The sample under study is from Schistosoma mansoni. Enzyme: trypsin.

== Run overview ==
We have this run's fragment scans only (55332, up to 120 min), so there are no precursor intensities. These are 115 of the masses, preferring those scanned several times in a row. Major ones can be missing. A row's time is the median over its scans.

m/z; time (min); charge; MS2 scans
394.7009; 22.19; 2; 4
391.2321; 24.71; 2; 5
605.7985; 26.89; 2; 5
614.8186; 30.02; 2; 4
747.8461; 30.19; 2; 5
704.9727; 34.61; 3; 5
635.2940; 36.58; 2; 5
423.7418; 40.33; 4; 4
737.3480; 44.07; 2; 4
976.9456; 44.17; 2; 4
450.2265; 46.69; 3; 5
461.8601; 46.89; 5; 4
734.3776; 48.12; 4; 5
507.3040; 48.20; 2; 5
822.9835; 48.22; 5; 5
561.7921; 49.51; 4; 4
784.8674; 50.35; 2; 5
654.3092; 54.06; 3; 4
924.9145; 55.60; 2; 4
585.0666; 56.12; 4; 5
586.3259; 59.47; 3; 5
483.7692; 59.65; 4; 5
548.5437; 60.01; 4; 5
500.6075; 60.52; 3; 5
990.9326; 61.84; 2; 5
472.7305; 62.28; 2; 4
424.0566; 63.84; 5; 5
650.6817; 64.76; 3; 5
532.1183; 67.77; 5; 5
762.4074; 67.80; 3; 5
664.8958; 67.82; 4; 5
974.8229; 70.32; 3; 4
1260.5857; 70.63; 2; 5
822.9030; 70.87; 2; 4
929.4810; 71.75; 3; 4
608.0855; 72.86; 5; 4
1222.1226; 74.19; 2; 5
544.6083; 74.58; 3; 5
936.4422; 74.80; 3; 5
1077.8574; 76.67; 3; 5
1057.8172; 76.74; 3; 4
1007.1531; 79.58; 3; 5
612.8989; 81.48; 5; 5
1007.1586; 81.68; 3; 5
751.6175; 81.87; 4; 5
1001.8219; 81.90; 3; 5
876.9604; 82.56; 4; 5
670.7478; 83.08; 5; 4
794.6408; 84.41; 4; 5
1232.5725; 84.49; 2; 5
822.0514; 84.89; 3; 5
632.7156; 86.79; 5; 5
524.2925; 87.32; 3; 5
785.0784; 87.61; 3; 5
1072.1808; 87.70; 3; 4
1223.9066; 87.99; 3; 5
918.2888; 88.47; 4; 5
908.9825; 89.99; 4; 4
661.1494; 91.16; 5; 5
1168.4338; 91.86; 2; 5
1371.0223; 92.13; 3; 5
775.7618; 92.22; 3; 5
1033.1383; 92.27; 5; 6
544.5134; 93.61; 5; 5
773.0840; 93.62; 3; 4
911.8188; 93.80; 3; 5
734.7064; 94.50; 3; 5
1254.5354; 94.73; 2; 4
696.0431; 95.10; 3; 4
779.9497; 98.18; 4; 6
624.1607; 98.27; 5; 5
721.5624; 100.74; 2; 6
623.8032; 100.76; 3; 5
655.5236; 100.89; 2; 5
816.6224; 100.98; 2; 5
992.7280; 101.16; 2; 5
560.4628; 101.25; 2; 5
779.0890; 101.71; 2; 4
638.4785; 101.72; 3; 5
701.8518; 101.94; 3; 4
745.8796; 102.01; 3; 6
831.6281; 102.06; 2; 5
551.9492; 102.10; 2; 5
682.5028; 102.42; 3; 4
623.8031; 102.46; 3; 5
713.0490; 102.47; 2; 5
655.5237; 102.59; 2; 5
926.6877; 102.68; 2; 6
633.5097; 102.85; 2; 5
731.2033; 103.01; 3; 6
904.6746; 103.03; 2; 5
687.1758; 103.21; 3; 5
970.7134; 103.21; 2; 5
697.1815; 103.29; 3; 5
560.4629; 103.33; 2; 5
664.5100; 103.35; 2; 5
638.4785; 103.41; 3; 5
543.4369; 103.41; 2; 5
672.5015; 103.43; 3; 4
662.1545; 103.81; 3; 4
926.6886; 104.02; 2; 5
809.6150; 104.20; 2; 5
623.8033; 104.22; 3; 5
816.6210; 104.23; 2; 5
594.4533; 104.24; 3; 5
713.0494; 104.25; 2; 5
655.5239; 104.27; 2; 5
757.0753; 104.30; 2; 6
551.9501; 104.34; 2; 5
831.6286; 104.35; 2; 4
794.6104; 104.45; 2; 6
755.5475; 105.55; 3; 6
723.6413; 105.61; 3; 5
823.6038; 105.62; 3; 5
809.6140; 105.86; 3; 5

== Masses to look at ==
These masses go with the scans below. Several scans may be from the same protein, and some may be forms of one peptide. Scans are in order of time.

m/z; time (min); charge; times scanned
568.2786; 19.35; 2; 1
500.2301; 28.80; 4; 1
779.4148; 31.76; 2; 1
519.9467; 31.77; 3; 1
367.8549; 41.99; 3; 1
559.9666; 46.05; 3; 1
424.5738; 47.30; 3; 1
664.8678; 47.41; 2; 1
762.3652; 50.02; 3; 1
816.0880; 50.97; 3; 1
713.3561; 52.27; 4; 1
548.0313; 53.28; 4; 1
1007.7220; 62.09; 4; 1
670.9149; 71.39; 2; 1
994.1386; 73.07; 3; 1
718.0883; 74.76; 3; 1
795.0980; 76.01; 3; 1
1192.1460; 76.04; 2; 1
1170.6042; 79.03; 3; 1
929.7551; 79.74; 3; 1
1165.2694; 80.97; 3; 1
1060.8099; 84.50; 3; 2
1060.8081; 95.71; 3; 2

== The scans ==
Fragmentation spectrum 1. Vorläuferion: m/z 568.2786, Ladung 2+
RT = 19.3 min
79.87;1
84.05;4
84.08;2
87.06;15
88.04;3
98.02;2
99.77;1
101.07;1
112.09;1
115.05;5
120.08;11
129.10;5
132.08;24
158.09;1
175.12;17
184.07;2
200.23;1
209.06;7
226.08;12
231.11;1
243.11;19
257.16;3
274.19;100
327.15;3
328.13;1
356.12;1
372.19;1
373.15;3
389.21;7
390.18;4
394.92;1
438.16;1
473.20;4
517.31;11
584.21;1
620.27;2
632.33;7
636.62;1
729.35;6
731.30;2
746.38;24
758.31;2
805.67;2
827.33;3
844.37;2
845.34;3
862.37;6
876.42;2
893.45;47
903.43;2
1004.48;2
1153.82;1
Proposed sequence: NQFNDKDVR
Est. probability: 99%
Lower-ranked matches: none close
What each peak is:
m/z 84.05: imm. Q-NH3
m/z 84.08: imm. K-NH3
m/z 87.06: a1
m/z 88.04: imm. D
m/z 101.07: imm. Q
m/z 112.09: imm. R-NH3
m/z 120.08: imm. F
m/z 158.09: y1-NH3
m/z 175.12: y1
m/z 226.08: b2-NH3
m/z 243.11: b2
m/z 257.16: y2-NH3
m/z 274.19: y2
m/z 372.19: y3-NH3
m/z 373.15: b3-NH3
m/z 389.21: y3
m/z 390.18: b3
m/z 473.20: int. NDKD
m/z 517.31: y4
m/z 632.33: y5
m/z 729.35: y6-NH3
m/z 746.38: y6
m/z 845.34: b7-NH3
m/z 862.37: b7
m/z 876.42: y7-NH3
m/z 893.45: y7
m/z 1004.48: y8-NH3

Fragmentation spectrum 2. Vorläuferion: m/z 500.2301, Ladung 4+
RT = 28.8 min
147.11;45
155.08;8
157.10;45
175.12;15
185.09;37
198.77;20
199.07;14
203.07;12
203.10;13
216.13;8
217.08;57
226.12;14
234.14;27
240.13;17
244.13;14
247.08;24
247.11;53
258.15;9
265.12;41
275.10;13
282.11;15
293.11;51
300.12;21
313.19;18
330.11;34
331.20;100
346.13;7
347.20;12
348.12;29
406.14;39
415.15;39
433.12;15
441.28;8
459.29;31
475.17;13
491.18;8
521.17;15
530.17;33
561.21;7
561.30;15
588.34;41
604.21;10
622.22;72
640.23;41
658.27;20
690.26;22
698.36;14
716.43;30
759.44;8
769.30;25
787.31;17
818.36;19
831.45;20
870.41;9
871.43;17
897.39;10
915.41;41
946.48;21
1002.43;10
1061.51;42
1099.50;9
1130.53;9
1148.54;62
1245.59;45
Proposed sequence: EYMDTIPSDDDKEKPSK
Est. probability: 99%
Lower-ranked matches: none close
What each peak is:
m/z 147.11: y1
m/z 157.10: y3-H2O 2+
m/z 185.09: int. PS
m/z 199.07: int. DT-H2O
m/z 203.07: int. SD
m/z 216.13: y2-H2O
m/z 217.08: int. DT
m/z 234.14: y2
m/z 240.13: int. KE-H2O
m/z 244.13: int. DK
m/z 247.08: int. MD
m/z 258.15: int. KE
m/z 265.12: a2
m/z 275.10: b2-H2O
m/z 282.11: int. PSD-H2O
m/z 293.11: b2
m/z 300.12: int. PSD
m/z 313.19: y3-H2O
m/z 330.11: int. MDT-H2O
m/z 331.20: y3
m/z 348.12: int. MDT
m/z 406.14: b3-H2O
m/z 415.15: int. PSDD
m/z 433.12: int. SDDD
m/z 441.28: y4-H2O
m/z 459.29: y4
m/z 521.17: b4-H2O
m/z 530.17: int. PSDDD
m/z 588.34: y5
m/z 622.22: b5-H2O
m/z 640.23: b5
m/z 658.27: int. PSDDDK
m/z 716.43: y6
m/z 831.45: y7
m/z 946.48: y8
m/z 1061.51: y9
m/z 1130.53: y10-H2O
m/z 1148.54: y10
m/z 1245.59: y11

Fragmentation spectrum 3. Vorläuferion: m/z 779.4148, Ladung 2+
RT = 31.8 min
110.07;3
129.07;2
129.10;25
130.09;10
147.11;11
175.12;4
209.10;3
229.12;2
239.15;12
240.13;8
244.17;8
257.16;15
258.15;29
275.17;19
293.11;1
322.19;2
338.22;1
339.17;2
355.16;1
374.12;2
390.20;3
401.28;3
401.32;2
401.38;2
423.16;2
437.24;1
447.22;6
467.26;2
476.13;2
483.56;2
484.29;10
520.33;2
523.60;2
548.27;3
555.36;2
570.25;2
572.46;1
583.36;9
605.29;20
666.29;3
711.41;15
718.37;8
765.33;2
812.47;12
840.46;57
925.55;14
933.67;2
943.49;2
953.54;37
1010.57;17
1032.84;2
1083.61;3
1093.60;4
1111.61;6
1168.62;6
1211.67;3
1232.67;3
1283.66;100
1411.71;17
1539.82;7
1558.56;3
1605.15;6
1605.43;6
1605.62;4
Proposed sequence: VRVEVQEIGTGDQK
Est. probability: 99%
Lower-ranked matches: none close
What each peak is:
m/z 129.10: y1-H2O
m/z 130.09: y1-NH3
m/z 147.11: y1
m/z 229.12: int. VE
m/z 239.15: b2-NH3
m/z 257.16: y2-H2O
m/z 258.15: y2-NH3
m/z 275.17: y2
m/z 338.22: b3-NH3
m/z 390.20: y3
m/z 447.22: y4
m/z 467.26: b4-NH3
m/z 484.29: b4
m/z 548.27: y5
m/z 555.36: a5
m/z 583.36: b5
m/z 605.29: y6
m/z 711.41: b6
m/z 718.37: y7
m/z 812.47: a7
m/z 840.46: b7
m/z 925.55: a8
m/z 953.54: b8
m/z 1010.57: b9
m/z 1083.61: a10
m/z 1093.60: b10-H2O
m/z 1111.61: b10
m/z 1168.62: b11
m/z 1283.66: b12
m/z 1411.71: b13

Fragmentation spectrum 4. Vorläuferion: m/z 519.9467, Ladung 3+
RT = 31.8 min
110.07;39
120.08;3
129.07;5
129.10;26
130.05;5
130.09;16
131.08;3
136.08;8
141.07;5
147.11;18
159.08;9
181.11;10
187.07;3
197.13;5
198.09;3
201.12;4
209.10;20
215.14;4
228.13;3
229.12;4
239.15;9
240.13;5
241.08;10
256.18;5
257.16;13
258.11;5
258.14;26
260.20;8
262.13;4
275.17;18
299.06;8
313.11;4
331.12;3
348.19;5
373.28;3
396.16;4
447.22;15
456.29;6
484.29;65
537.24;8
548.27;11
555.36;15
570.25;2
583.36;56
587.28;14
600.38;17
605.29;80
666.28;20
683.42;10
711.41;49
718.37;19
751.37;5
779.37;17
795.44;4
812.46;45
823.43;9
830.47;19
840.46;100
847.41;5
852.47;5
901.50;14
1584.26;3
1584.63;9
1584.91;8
Same neutral mass as scan 3, in a different charge state and at about the same time. Recurring here: that scan's b6, b7, y1, y2, y4, y5, y6 and y7.
Proposed sequence: VRVEVQEIGTGDQK
Est. probability: 99%
Lower-ranked matches: none close
What each peak is:
m/z 120.08: b2-NH3 2+
m/z 129.10: y1-H2O
m/z 130.09: y1-NH3
m/z 131.08: int. GT-CO
m/z 141.07: int. GT-H2O
m/z 147.11: y1
m/z 159.08: int. GT
m/z 201.12: int. VE-CO
m/z 228.13: int. VQ
m/z 229.12: int. VE
m/z 239.15: b2-NH3
m/z 256.18: b2
m/z 257.16: y2-H2O
m/z 258.11: int. QE
m/z 258.14: y2-NH3
m/z 275.17: y2
m/z 331.12: int. GTGD
m/z 447.22: y4
m/z 456.29: a4
m/z 484.29: b4
m/z 548.27: y5
m/z 555.36: a5
m/z 583.36: b5
m/z 587.28: y6-H2O
m/z 605.29: y6
m/z 683.42: a6
m/z 711.41: b6
m/z 718.37: y7
m/z 812.46: a7
m/z 823.43: b7-NH3
m/z 840.46: b7
m/z 847.41: y8

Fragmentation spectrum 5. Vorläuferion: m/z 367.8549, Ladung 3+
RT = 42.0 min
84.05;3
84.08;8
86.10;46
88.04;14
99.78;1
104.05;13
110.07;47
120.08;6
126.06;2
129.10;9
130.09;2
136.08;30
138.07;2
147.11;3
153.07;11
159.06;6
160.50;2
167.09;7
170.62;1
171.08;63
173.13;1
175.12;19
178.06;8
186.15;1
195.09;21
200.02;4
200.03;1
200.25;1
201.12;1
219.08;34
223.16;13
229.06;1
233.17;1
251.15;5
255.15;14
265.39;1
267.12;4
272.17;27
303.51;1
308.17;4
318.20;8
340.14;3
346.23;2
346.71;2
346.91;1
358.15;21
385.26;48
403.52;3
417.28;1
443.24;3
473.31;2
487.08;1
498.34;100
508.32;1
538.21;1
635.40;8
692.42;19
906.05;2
Proposed sequence: DMYGHILPR
Est. probability: 99%
Lower-ranked matches: none close
What each peak is:
m/z 86.10: imm. L/I
m/z 88.04: a1
m/z 104.05: imm. M
m/z 110.07: imm. H
m/z 136.08: imm. Y
m/z 167.09: int. GH-CO
m/z 175.12: y1
m/z 195.09: int. GH
m/z 219.08: a2
m/z 223.16: int. HI-CO
m/z 229.06: b2-H2O
m/z 251.15: int. HI
m/z 255.15: y2-NH3
m/z 272.17: y2
m/z 308.17: int. GHI
m/z 318.20: y5 2+
m/z 346.71: y6 2+
m/z 358.15: int. YGH
m/z 385.26: y3
m/z 498.34: y4
m/z 635.40: y5
m/z 692.42: y6

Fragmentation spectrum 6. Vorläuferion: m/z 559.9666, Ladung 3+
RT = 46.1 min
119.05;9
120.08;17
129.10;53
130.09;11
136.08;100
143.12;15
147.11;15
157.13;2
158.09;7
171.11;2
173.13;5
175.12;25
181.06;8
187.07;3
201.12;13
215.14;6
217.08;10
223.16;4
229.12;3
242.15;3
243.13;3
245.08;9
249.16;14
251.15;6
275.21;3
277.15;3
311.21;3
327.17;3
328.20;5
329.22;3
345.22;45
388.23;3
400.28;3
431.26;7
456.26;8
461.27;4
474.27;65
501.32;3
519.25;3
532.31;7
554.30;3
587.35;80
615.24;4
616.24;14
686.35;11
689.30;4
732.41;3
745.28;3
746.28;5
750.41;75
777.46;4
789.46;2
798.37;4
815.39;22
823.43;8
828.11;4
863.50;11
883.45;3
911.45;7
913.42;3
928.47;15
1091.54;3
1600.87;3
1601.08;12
Proposed sequence: SKIQNDELYLEGIR
Est. probability: 95%
Lower-ranked matches: none close
What each peak is:
m/z 136.08: imm. Y
m/z 143.12: int. GI-CO
m/z 158.09: y1-NH3
m/z 171.11: int. GI
m/z 175.12: y1
m/z 187.07: int. EG
m/z 215.14: int. EL-CO
m/z 217.08: int. DE-CO
m/z 242.15: int. IQ
m/z 243.13: int. EL
m/z 245.08: int. DE
m/z 249.16: int. LY-CO
m/z 277.15: int. LY
m/z 311.21: b3-H2O
m/z 328.20: y3-NH3
m/z 329.22: b3
m/z 345.22: y3
m/z 456.26: y4-H2O
m/z 474.27: y4
m/z 587.35: y5
m/z 686.35: b6
m/z 732.41: y6-H2O
m/z 750.41: y6
m/z 798.37: b7-NH3
m/z 815.39: b7
m/z 863.50: y7
m/z 911.45: b8-NH3
m/z 928.47: b8
m/z 1091.54: b9

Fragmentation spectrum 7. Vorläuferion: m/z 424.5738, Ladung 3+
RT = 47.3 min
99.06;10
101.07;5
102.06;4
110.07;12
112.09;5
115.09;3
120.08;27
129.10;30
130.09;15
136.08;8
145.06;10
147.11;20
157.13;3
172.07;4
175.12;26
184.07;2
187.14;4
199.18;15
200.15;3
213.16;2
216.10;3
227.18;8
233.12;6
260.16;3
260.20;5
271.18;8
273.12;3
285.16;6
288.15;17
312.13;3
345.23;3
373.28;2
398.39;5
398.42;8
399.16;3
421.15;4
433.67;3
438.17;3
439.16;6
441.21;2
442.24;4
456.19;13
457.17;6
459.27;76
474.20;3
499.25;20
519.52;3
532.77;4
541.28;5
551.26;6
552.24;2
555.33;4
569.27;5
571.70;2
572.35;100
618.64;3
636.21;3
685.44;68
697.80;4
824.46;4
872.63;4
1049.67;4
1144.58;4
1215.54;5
Proposed sequence: GSGGNTLIIGNLR
Est. probability: 99%
Lower-ranked matches: none close
What each peak is:
m/z 112.09: imm. R-NH3
m/z 145.06: b2
m/z 172.07: int. GN
m/z 175.12: y1
m/z 184.07: b3-H2O
m/z 199.18: int. LI-CO
m/z 216.10: int. NT
m/z 227.18: int. LI
m/z 271.18: y2-NH3
m/z 273.12: int. GNT
m/z 285.16: int. IGN
m/z 442.24: y4-NH3
m/z 456.19: b6-H2O
m/z 457.17: b6-NH3
m/z 459.27: y4
m/z 474.20: b6
m/z 555.33: y5-NH3
m/z 569.27: b7-H2O
m/z 572.35: y5
m/z 685.44: y6

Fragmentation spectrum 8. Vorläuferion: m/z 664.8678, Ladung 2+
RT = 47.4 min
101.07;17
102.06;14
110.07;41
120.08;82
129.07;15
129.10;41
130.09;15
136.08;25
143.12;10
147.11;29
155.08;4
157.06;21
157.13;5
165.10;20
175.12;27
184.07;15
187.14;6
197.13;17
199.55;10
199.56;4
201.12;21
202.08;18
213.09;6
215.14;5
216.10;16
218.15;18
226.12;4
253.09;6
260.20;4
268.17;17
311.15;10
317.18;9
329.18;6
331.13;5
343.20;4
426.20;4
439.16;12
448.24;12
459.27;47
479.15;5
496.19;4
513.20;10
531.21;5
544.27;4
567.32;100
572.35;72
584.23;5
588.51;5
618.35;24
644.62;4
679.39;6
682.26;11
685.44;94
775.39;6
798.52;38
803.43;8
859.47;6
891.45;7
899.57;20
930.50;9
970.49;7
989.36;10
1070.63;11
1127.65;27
Against scan 7, this peptide measures about 57.02 Da heavier. Recurring here: that scan's y1, y4, y5 and y6. Moved by the same mass: scan 7's b2 to 202.08, b6 to 531.21.
Proposed sequence: (cam)-GSGGNTLIIGNLR
Est. probability: 65%
Lower-ranked matches: something unlisted (prob. 35%)
What each peak is:
m/z 175.12: y1
m/z 184.07: b2-H2O
m/z 202.08: b2
m/z 329.18: int. NTL
m/z 459.27: y4
m/z 513.20: b6-H2O
m/z 531.21: b6
m/z 572.35: y5
m/z 685.44: y6
m/z 798.52: y7
m/z 899.57: y8
m/z 1070.63: y10
m/z 1127.65: y11

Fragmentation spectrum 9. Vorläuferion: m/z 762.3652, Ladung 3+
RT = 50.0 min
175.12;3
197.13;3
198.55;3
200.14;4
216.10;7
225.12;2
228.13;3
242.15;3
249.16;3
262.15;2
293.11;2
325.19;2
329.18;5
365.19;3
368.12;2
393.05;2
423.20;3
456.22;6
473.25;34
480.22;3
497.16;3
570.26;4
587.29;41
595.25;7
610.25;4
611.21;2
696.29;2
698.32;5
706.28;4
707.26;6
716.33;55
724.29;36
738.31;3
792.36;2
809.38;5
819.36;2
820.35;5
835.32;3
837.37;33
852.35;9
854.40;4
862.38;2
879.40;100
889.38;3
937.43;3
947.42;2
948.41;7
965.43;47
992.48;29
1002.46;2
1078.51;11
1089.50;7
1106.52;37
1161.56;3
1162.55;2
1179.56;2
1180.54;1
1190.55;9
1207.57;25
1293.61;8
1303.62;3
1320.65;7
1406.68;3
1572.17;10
Proposed sequence: LNHDDELQLTNLYENPNSR
Est. probability: 99%
Lower-ranked matches: none close
What each peak is:
m/z 175.12: y1
m/z 200.14: a2
m/z 216.10: int. TN
m/z 228.13: b2
m/z 242.15: int. LQ
m/z 262.15: y2
m/z 293.11: int. YE
m/z 329.18: int. LTN
m/z 365.19: b3
m/z 368.12: int. HDD
m/z 456.22: y4-NH3
m/z 473.25: y4
m/z 480.22: b4
m/z 497.16: int. HDDE
m/z 570.26: y5-NH3
m/z 587.29: y5
m/z 595.25: b5
m/z 696.29: a6
m/z 698.32: y6-H2O
m/z 706.28: b6-H2O
m/z 707.26: b6-NH3
m/z 716.33: y6
m/z 724.29: b6
m/z 809.38: a7
m/z 819.36: b7-H2O
m/z 820.35: b7-NH3
m/z 837.37: b7
m/z 862.38: y7-NH3
m/z 879.40: y7
m/z 937.43: a8
m/z 947.42: b8-H2O
m/z 948.41: b8-NH3
m/z 965.43: b8
m/z 992.48: y8
m/z 1078.51: b9
m/z 1089.50: y9-NH3
m/z 1106.52: y9
m/z 1161.56: b10-H2O
m/z 1162.55: b10-NH3
m/z 1179.56: b10
m/z 1190.55: y10-NH3
m/z 1207.57: y10
m/z 1293.61: b11
m/z 1303.62: y11-NH3
m/z 1320.65: y11

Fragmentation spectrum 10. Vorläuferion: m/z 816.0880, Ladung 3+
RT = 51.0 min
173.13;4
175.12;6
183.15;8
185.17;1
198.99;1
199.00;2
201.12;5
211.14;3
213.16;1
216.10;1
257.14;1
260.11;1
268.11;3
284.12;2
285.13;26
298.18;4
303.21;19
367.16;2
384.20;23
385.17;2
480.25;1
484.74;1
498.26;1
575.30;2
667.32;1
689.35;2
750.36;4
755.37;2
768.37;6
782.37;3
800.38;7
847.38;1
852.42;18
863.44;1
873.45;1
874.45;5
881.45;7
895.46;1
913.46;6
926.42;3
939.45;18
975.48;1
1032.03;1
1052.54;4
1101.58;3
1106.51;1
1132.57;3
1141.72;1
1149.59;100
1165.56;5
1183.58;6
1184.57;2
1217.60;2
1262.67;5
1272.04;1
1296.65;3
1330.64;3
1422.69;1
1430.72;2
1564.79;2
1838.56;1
Proposed sequence: FHVPGETISSQIPISPSYSDKR isolated at M+1
Est. probability: 99%
Lower-ranked matches: none close
What each peak is:
m/z 173.13: int. IS-CO
m/z 175.12: y1
m/z 183.15: int. IP-CO
m/z 201.12: int. IS
m/z 211.14: int. IP
m/z 216.10: int. SQ
m/z 257.14: a2
m/z 284.12: int. PGE
m/z 285.13: b2
m/z 298.18: int. PIS
m/z 303.21: y2
m/z 384.20: b3
m/z 385.17: int. PGET
m/z 484.74: b9 2+
m/z 498.26: int. PGETI
m/z 575.30: y10 2+
m/z 667.32: b6
m/z 750.36: b7-H2O
m/z 755.37: y6
m/z 768.37: b7
m/z 852.42: y7
m/z 863.44: b8-H2O
m/z 881.45: b8
m/z 939.45: y8
m/z 1052.54: y9
m/z 1132.57: y10-NH3
m/z 1149.59: y10
m/z 1165.56: b11-H2O
m/z 1183.58: b11
m/z 1262.67: y11
m/z 1296.65: b12
m/z 1564.79: y14

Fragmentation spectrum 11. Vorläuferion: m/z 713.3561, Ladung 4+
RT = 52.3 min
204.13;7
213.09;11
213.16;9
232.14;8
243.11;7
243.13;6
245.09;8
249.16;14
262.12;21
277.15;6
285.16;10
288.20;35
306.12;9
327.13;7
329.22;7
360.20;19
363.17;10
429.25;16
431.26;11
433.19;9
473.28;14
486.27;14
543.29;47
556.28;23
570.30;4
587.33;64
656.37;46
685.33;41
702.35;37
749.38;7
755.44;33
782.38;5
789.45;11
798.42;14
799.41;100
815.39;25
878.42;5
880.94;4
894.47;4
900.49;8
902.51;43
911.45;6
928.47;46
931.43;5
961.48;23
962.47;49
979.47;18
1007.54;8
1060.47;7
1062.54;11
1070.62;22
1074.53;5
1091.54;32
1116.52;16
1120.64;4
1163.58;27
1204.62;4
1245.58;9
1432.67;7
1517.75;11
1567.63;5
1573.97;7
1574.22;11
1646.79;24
Against scan 6, this peptide measures about 1172.52 Da heavier. The peaks in common include that scan's b3, b7, b8 and b9. Shifted by that mass: scan 6's y3 to 1517.75 (y13 here), y4 to 1646.79 (y14 here).
Proposed sequence: SKIQNDELYLEGIRNDYPDNLQGR
Est. probability: 99%
Lower-ranked matches: none close
What each peak is:
m/z 213.09: int. PD
m/z 232.14: y2
m/z 243.11: int. QN
m/z 243.13: int. EL
m/z 249.16: int. LY-CO
m/z 277.15: int. LY
m/z 327.13: int. PDN
m/z 329.22: b3
m/z 360.20: y3
m/z 473.28: y4
m/z 570.30: y5-NH3
m/z 587.33: y5
m/z 685.33: y6-NH3
m/z 702.35: y6
m/z 782.38: y7-NH3
m/z 799.41: y7
m/z 815.39: b7
m/z 911.45: b8-NH3
m/z 928.47: b8
m/z 962.47: y8
m/z 1060.47: y9-NH3
m/z 1091.54: b9
m/z 1204.62: b10
m/z 1517.75: y13
m/z 1646.79: y14

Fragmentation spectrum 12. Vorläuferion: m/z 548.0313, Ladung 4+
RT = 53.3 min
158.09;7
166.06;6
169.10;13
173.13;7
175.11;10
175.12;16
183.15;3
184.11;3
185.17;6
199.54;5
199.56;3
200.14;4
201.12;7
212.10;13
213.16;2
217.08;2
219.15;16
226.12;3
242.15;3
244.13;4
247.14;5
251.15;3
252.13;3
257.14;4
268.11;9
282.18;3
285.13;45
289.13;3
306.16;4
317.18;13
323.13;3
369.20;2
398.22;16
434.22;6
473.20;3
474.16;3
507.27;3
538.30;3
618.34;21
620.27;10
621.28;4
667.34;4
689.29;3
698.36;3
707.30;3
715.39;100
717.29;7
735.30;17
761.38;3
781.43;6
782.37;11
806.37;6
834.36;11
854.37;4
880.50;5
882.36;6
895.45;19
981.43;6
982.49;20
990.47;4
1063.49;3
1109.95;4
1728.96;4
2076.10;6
Proposed sequence: FHLYNMKEPNISPAIQMR
Est. probability: 99%
Lower-ranked matches: none close
What each peak is:
m/z 158.09: y1-NH3
m/z 169.10: int. PA
m/z 175.12: y1
m/z 184.11: int. PN-CO
m/z 212.10: int. PN
m/z 242.15: int. IQ
m/z 251.15: int. HL
m/z 257.14: a2
m/z 282.18: int. PAI
m/z 285.13: b2
m/z 289.13: y2-NH3
m/z 306.16: y2
m/z 398.22: b3
m/z 434.22: y3
m/z 618.34: y5
m/z 698.36: y6-NH3
m/z 715.39: y6
m/z 806.37: b6
Apparently also in the isolation window: ISLDELYSR [z=2] - b2 201.12, y4 538.30, y5 667.34, y6 782.37, y7 895.45

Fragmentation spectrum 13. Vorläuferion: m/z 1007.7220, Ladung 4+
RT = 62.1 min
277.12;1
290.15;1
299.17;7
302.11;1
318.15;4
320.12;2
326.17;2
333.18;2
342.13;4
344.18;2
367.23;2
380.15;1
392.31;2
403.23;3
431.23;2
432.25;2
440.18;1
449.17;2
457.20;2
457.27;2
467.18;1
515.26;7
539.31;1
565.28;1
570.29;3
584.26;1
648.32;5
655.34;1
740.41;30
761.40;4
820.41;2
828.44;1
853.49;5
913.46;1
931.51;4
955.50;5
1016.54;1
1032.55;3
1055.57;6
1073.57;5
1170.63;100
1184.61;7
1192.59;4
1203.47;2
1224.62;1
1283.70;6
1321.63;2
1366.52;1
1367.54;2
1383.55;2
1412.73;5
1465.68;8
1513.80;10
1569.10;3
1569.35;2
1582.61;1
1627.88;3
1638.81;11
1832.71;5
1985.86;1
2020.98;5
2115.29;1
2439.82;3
Proposed sequence: YSSEYFEIGEHGSGC(cam)EPSGSQIITEIPGYIPKPNER
Est. probability: 90%
Lower-ranked matches: none close
What each peak is:
m/z 277.12: int. FE
m/z 318.15: int. PGY
m/z 320.12: b3-H2O
m/z 326.17: int. ITE-H2O
m/z 344.18: int. ITE
m/z 380.15: int. SEY
m/z 431.23: int. IPGY
m/z 440.18: int. EYF
m/z 449.17: b4-H2O
m/z 457.20: int. PSGSQ
m/z 457.27: int. IITE
m/z 467.18: b4
m/z 515.26: y4
m/z 570.29: int. PSGSQI
m/z 740.41: y6
m/z 853.49: y7
m/z 1016.54: y8
m/z 1055.57: y9-H2O
m/z 1073.57: y9
m/z 1170.63: y10
m/z 1283.70: y11
m/z 1513.80: y13
m/z 1832.71: b16

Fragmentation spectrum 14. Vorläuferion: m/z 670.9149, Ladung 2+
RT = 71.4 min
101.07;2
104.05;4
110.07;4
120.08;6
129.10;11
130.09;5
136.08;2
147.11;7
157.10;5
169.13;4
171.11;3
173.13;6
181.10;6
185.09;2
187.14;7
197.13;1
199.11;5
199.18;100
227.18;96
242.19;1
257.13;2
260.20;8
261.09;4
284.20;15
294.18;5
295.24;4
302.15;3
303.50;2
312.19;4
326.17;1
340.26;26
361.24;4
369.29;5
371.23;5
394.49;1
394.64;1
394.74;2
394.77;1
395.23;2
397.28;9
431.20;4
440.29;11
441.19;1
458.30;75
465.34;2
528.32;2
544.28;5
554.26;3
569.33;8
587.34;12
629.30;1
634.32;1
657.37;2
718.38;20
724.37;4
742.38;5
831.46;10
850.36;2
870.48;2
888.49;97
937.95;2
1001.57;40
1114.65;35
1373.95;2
Proposed sequence: LILIGLMEPTIK
Est. probability: 99%
Lower-ranked matches: none close
What each peak is:
m/z 104.05: imm. M
m/z 129.10: y1-H2O
m/z 130.09: y1-NH3
m/z 147.11: y1
m/z 171.11: int. IG
m/z 181.10: int. PT-H2O
m/z 199.11: int. PT
m/z 199.18: a2
m/z 227.18: b2
m/z 242.19: y2-H2O
m/z 260.20: y2
m/z 261.09: int. ME
m/z 284.20: int. LIG
m/z 294.18: int. PTI-H2O
m/z 302.15: int. GLM
m/z 312.19: int. PTI
m/z 340.26: b3
m/z 361.24: y3
m/z 397.28: int. ILIG
m/z 431.20: int. GLME
m/z 440.29: y4-H2O
m/z 458.30: y4
m/z 569.33: y5-H2O
m/z 587.34: y5
m/z 718.38: y6
m/z 831.46: y7
m/z 870.48: y8-H2O
m/z 888.49: y8
m/z 1001.57: y9
m/z 1114.65: y10

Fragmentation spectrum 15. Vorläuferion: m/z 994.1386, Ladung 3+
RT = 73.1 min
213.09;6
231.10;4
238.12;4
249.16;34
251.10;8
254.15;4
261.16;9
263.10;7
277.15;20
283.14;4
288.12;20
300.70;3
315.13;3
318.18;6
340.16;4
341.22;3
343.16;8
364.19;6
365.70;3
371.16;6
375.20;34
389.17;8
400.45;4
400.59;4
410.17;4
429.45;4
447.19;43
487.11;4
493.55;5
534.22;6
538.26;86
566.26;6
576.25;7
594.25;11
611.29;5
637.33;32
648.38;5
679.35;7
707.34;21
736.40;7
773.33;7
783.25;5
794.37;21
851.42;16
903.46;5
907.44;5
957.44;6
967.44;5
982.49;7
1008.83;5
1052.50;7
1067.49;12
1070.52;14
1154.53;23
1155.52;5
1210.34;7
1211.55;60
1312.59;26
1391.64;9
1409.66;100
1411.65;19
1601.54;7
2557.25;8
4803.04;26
Proposed sequence: IYSPSFDFIITGETPTGSTDDVVYGGNK
Est. probability: 99%
Lower-ranked matches: none close
What each peak is:
m/z 213.09: int. ET-H2O
m/z 231.10: int. ET
m/z 249.16: a2
m/z 251.10: int. YS
m/z 261.16: y2
m/z 263.10: int. FD
m/z 277.15: b2
m/z 288.12: int. TGE
m/z 318.18: y3
m/z 343.16: int. PTGS
m/z 364.19: b3
m/z 375.20: y4
m/z 389.17: int. TGET
m/z 410.17: int. FDF
m/z 447.19: int. PSFD
m/z 538.26: y5
m/z 594.25: int. PSFDF
m/z 637.33: y6
m/z 707.34: int. PSFDFI
m/z 736.40: y7
m/z 851.42: y8
m/z 957.44: b8
m/z 1052.50: b9-H2O
m/z 1067.49: y10
m/z 1070.52: b9
m/z 1154.53: y11
m/z 1211.55: y12
m/z 1312.59: y13
m/z 1391.64: y14-H2O
m/z 1409.66: y14

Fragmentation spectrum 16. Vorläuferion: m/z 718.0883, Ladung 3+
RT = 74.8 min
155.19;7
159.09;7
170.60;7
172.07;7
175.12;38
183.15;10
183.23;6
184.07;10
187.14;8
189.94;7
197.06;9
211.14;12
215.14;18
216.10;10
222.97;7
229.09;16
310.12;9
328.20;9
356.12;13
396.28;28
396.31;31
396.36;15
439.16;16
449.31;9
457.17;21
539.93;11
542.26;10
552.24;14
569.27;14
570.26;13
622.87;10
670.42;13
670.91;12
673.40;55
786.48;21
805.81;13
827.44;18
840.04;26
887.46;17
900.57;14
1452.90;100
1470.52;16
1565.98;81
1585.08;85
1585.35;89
Relative to scan 7, this peptide measures about 880.54 Da heavier. The peaks in common include that scan's y1. Shifted by that mass: that scan's y5 to 1452.90 (y14 here), y6 to 1565.98 (y15 here).
Proposed sequence: GSGGNTLIIGNLRLLSAGLIGR
Est. probability: 90%
Lower-ranked matches: none close
What each peak is:
m/z 172.07: int. GN
m/z 175.12: y1
m/z 184.07: b3-H2O
m/z 187.14: int. TL-CO
m/z 215.14: int. TL
m/z 216.10: int. NT
m/z 229.09: int. GGN
m/z 328.20: y3-NH3
m/z 356.12: b5-NH3
m/z 457.17: b6-NH3
m/z 569.27: b7-H2O
m/z 570.26: b7-NH3
m/z 670.42: y13 2+
m/z 673.40: y7
m/z 786.48: y8
m/z 840.04: y16 2+
m/z 1452.90: y14
m/z 1565.98: y15

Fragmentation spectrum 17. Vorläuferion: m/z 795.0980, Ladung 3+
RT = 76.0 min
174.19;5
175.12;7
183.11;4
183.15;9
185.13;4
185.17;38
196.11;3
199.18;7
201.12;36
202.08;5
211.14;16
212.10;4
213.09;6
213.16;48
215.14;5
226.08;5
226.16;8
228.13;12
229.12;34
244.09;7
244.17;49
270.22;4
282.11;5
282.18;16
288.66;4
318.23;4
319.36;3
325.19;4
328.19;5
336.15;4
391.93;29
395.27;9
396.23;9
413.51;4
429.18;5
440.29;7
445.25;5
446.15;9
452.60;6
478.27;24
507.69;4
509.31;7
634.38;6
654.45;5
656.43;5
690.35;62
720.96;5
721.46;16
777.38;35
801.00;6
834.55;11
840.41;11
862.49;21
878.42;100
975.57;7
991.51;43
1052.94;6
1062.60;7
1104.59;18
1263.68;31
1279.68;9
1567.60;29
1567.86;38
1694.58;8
Proposed sequence: VIINPLAIDSNELLTSPDSFPK
Est. probability: 99%
Lower-ranked matches: none close
What each peak is:
m/z 183.15: int. PL-CO
m/z 185.13: int. LA
m/z 185.17: a2
m/z 201.12: int. ID-CO
m/z 202.08: int. SN
m/z 211.14: int. PL
m/z 212.10: int. NP
m/z 213.09: int. PD
m/z 213.16: b2
m/z 215.14: int. LT
m/z 226.08: int. NE-H2O
m/z 226.16: y2-H2O
m/z 228.13: int. IN
m/z 229.12: int. ID
m/z 244.09: int. NE
m/z 244.17: y2
m/z 282.18: int. PLA
m/z 325.19: int. INP
m/z 395.27: int. PLAI
m/z 396.23: int. NPLA
m/z 440.29: b4
m/z 446.15: int. DSNE
m/z 478.27: y4
m/z 690.35: y6
m/z 721.46: b7
m/z 777.38: y7
m/z 834.55: b8
m/z 878.42: y8
m/z 991.51: y9
m/z 1104.59: y10
m/z 1279.68: b12

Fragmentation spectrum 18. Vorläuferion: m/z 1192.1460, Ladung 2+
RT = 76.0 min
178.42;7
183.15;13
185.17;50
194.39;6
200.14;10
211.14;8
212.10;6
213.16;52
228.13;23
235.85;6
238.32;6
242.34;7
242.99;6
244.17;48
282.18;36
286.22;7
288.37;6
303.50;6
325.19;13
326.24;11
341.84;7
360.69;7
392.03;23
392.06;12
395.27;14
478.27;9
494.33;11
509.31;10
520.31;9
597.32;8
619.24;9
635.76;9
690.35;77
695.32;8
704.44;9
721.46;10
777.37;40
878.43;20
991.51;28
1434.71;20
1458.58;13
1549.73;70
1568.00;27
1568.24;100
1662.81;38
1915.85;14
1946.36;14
Same neutral mass as scan 17, at another charge and at about the same time. Recurring here: scan 17's b2, b7, y2, y4, y6, y7, y8 and y9.
Proposed sequence: VIINPLAIDSNELLTSPDSFPK
Est. probability: 99%
Lower-ranked matches: none close
What each peak is:
m/z 183.15: int. PL-CO
m/z 185.17: a2
m/z 200.14: int. IN-CO
m/z 211.14: int. PL
m/z 212.10: int. NP
m/z 213.16: b2
m/z 228.13: int. IN
m/z 244.17: y2
m/z 282.18: int. PLA
m/z 325.19: int. INP
m/z 326.24: b3
m/z 395.27: int. PLAI
m/z 478.27: y4
m/z 520.31: b5-NH3
m/z 690.35: y6
m/z 704.44: b7-NH3
m/z 721.46: b7
m/z 777.37: y7
m/z 878.43: y8
m/z 991.51: y9
m/z 1434.71: y13
m/z 1549.73: y14
m/z 1662.81: y15

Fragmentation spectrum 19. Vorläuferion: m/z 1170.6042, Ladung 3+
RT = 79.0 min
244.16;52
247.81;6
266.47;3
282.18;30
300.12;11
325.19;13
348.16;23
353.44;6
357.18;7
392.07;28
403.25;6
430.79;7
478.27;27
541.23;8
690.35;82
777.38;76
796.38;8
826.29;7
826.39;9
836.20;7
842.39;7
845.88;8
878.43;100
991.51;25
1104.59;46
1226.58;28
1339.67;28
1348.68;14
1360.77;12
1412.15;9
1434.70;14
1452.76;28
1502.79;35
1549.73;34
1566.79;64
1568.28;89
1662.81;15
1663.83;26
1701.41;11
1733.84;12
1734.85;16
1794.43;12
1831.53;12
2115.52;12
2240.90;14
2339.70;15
Compared with scan 18, the neutral mass is about 1126.51 Da heavier. The peaks in common include that scan's y4, y6, y7, y8, y9, y13, y14 and y15. Shifted by that mass: scan 18's b2 to 1339.67 (b11 here), b3 to 1452.76 (b12 here).
Proposed sequence: M(ox)SIYESRPFVIINPLAIDSNELLTSPDSFPK
Est. probability: 99%
Lower-ranked matches: none close
What each peak is:
m/z 244.16: y2
m/z 282.18: int. PLA
m/z 300.12: int. SPD
m/z 325.19: int. INP
m/z 348.16: b3
m/z 357.18: int. NEL
m/z 478.27: y4
m/z 690.35: y6
m/z 777.38: y7
m/z 878.43: y8
m/z 991.51: y9
m/z 1104.59: y10
m/z 1226.58: b10
m/z 1339.67: b11
m/z 1434.70: y13
m/z 1452.76: b12
m/z 1502.79: b13-CH4SO
m/z 1549.73: y14
m/z 1566.79: b13
m/z 1662.81: y15
m/z 1663.83: b14
m/z 1733.84: y16
m/z 1734.85: y16 13C

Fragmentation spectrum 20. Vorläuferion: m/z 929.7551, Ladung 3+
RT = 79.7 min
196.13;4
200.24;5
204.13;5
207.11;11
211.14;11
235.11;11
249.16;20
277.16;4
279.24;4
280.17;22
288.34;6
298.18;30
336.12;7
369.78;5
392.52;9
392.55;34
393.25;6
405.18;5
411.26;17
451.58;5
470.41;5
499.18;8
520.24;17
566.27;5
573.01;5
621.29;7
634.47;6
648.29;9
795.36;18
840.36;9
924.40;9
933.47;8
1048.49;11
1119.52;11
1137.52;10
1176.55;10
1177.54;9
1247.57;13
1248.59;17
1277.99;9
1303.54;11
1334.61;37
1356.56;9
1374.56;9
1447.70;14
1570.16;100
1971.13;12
Proposed sequence: YIN(deam)GYPMPLSYLADTYEFQSDNGK
Est. probability: 90%
Lower-ranked matches: none close
What each peak is:
m/z 204.13: y2
m/z 249.16: a2
m/z 277.16: b2
m/z 280.17: int. PLS-H2O
m/z 298.18: int. PLS
m/z 336.12: int. N(deam)GY
m/z 405.18: int. EFQ
m/z 520.24: y5
m/z 648.29: y6
m/z 795.36: y7
m/z 840.36: b7
m/z 924.40: y8
m/z 1119.52: b10-H2O
m/z 1137.52: b10
m/z 1303.54: y11
m/z 1356.56: y12-H2O
m/z 1374.56: y12

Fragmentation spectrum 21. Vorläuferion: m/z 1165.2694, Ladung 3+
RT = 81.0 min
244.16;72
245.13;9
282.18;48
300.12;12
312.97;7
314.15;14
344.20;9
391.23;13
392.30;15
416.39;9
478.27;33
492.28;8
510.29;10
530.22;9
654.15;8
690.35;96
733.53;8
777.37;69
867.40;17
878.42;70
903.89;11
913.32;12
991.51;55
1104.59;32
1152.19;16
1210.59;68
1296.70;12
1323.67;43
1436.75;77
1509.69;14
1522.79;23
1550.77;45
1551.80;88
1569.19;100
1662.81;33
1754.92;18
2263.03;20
Compared with scan 19, this peptide measures about 16.00 Da lighter. Recurring here: scan 19's y2, y4, y6, y7, y8, y9, y10 and y15. Moved by the same mass: that scan's b10 to 1210.59, b11 to 1323.67, b12 to 1436.75.
Proposed sequence: MSIYESRPFVIINPLAIDSNELLTSPDSFPK
Est. probability: 90%
Lower-ranked matches: none close
What each peak is:
m/z 244.16: y2
m/z 245.13: int. PF
m/z 282.18: int. PLA
m/z 300.12: int. SPD
m/z 314.15: b3-H2O
m/z 344.20: int. PFV
m/z 391.23: y3
m/z 478.27: y4
m/z 510.29: int. PLAID
m/z 690.35: y6
m/z 777.37: y7
m/z 867.40: b7
m/z 878.42: y8
m/z 991.51: y9
m/z 1104.59: y10
m/z 1210.59: b10
m/z 1323.67: b11
m/z 1436.75: b12
m/z 1662.81: y15

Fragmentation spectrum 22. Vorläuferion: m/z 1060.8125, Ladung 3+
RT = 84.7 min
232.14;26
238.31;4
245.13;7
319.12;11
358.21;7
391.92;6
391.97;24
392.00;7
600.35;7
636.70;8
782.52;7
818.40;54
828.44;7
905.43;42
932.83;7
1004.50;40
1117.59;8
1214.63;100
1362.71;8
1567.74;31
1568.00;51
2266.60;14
Proposed sequence: C(cam)WFDDGFMHYYSPIFPIVSPSSVTDGR
Est. probability: 60%
Lower-ranked matches: something unlisted (prob. 40%)
What each peak is:
m/z 232.14: y2
m/z 245.13: int. FP
m/z 319.12: a2
m/z 358.21: int. PIF
m/z 818.40: y8
m/z 905.43: y9
m/z 1004.50: y10
m/z 1117.59: y11
m/z 1214.63: y12

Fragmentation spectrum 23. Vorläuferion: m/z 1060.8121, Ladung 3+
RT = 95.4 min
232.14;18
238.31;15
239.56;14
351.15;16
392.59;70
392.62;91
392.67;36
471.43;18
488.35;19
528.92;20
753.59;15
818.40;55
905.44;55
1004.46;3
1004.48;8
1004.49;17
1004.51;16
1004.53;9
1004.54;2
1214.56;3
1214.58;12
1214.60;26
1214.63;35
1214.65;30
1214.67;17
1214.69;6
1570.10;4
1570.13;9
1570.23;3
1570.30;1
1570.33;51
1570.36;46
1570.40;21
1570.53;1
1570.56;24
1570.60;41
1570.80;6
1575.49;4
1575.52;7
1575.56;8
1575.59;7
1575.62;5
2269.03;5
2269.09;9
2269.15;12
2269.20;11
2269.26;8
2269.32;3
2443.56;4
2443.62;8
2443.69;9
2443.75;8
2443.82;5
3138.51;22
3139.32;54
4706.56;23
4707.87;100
Proposed sequence: C(cam)WFDDGFMHYYSPIFPIVSPSSVTDGR
Est. probability: 60%
Lower-ranked matches: something unlisted (prob. 40%)
What each peak is:
m/z 232.14: y2
m/z 818.40: y8
m/z 905.44: y9
m/z 1004.51: y10
m/z 1214.65: y12

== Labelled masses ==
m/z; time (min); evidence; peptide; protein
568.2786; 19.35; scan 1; NQFNDKDVR; Basement membrane-specific heparan sulfate proteoglycan core protein (A0A5K4F322)
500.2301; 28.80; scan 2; EYMDTIPSDDDKEKPSK; Basement membrane-specific heparan sulfate proteoglycan core protein (A0A5K4F322)
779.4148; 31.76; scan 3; VRVEVQEIGTGDQK; Basement membrane-specific heparan sulfate proteoglycan core protein (A0A5K4F322)
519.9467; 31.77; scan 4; VRVEVQEIGTGDQK; Basement membrane-specific heparan sulfate proteoglycan core protein (A0A5K4F322)
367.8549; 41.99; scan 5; DMYGHILPR; Basement membrane-specific heparan sulfate proteoglycan core protein (A0A5K4F322)
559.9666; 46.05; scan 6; SKIQNDELYLEGIR; Basement membrane-specific heparan sulfate proteoglycan core protein (A0A5K4F322)
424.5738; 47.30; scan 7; GSGGNTLIIGNLR; Basement membrane-specific heparan sulfate proteoglycan core protein (A0A5K4F322)
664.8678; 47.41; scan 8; (cam)-GSGGNTLIIGNLR (uncertain); Basement membrane-specific heparan sulfate proteoglycan core protein (A0A5K4F322), if the peptide is right
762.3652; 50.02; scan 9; LNHDDELQLTNLYENPNSR; Basement membrane-specific heparan sulfate proteoglycan core protein (A0A5K4F322)
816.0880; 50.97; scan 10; FHVPGETISSQIPISPSYSDKR isolated at M+1; Basement membrane-specific heparan sulfate proteoglycan core protein (A0A5K4F322)
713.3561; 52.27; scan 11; SKIQNDELYLEGIRNDYPDNLQGR; Basement membrane-specific heparan sulfate proteoglycan core protein (A0A5K4F322)
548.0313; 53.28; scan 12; FHLYNMKEPNISPAIQMR; Basement membrane-specific heparan sulfate proteoglycan core protein (A0A5K4F322)
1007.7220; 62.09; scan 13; YSSEYFEIGEHGSGC(cam)EPSGSQIITEIPGYIPKPNER; Basement membrane-specific heparan sulfate proteoglycan core protein (A0A5K4F322)
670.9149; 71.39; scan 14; LILIGLMEPTIK; Basement membrane-specific heparan sulfate proteoglycan core protein (A0A5K4F322)
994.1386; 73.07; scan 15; IYSPSFDFIITGETPTGSTDDVVYGGNK; Basement membrane-specific heparan sulfate proteoglycan core protein (A0A5K4F322)
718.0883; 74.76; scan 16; GSGGNTLIIGNLRLLSAGLIGR; Basement membrane-specific heparan sulfate proteoglycan core protein (A0A5K4F322)
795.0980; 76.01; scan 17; VIINPLAIDSNELLTSPDSFPK; Basement membrane-specific heparan sulfate proteoglycan core protein (A0A5K4F322)
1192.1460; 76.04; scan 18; VIINPLAIDSNELLTSPDSFPK; Basement membrane-specific heparan sulfate proteoglycan core protein (A0A5K4F322)
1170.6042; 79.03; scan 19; M(ox)SIYESRPFVIINPLAIDSNELLTSPDSFPK; Basement membrane-specific heparan sulfate proteoglycan core protein (A0A5K4F322)
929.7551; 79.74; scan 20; YIN(deam)GYPMPLSYLADTYEFQSDNGK; Basement membrane-specific heparan sulfate proteoglycan core protein (A0A5K4F322)
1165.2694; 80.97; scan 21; MSIYESRPFVIINPLAIDSNELLTSPDSFPK; Basement membrane-specific heparan sulfate proteoglycan core protein (A0A5K4F322)
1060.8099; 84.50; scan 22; C(cam)WFDDGFMHYYSPIFPIVSPSSVTDGR (uncertain); Basement membrane-specific heparan sulfate proteoglycan core protein (A0A5K4F322), if the peptide is right
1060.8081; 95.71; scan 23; C(cam)WFDDGFMHYYSPIFPIVSPSSVTDGR (uncertain); Basement membrane-specific heparan sulfate proteoglycan core protein (A0A5K4F322), if the peptide is right

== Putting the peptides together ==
- Scans 1, 2, 3, 4, 5, 6, 7, 9, 10, 11, 12, 13, 14, 15, 16, 17, 18, 19, 20 and 21: 17 peptides of Basement membrane-specific heparan sulfate proteoglycan core protein (A0A5K4F322). These scans cover residues 3315-3323, 3439-3462, 3490-3503, 3582-3629, 3699-3720, 3745-3772, 3832-3873, 3961-3969, 3984-3995, 4012-4047, 4114-4132 and 4152-4173 of its 6807 residues. Scans 8, 22 and 23 may belong here too.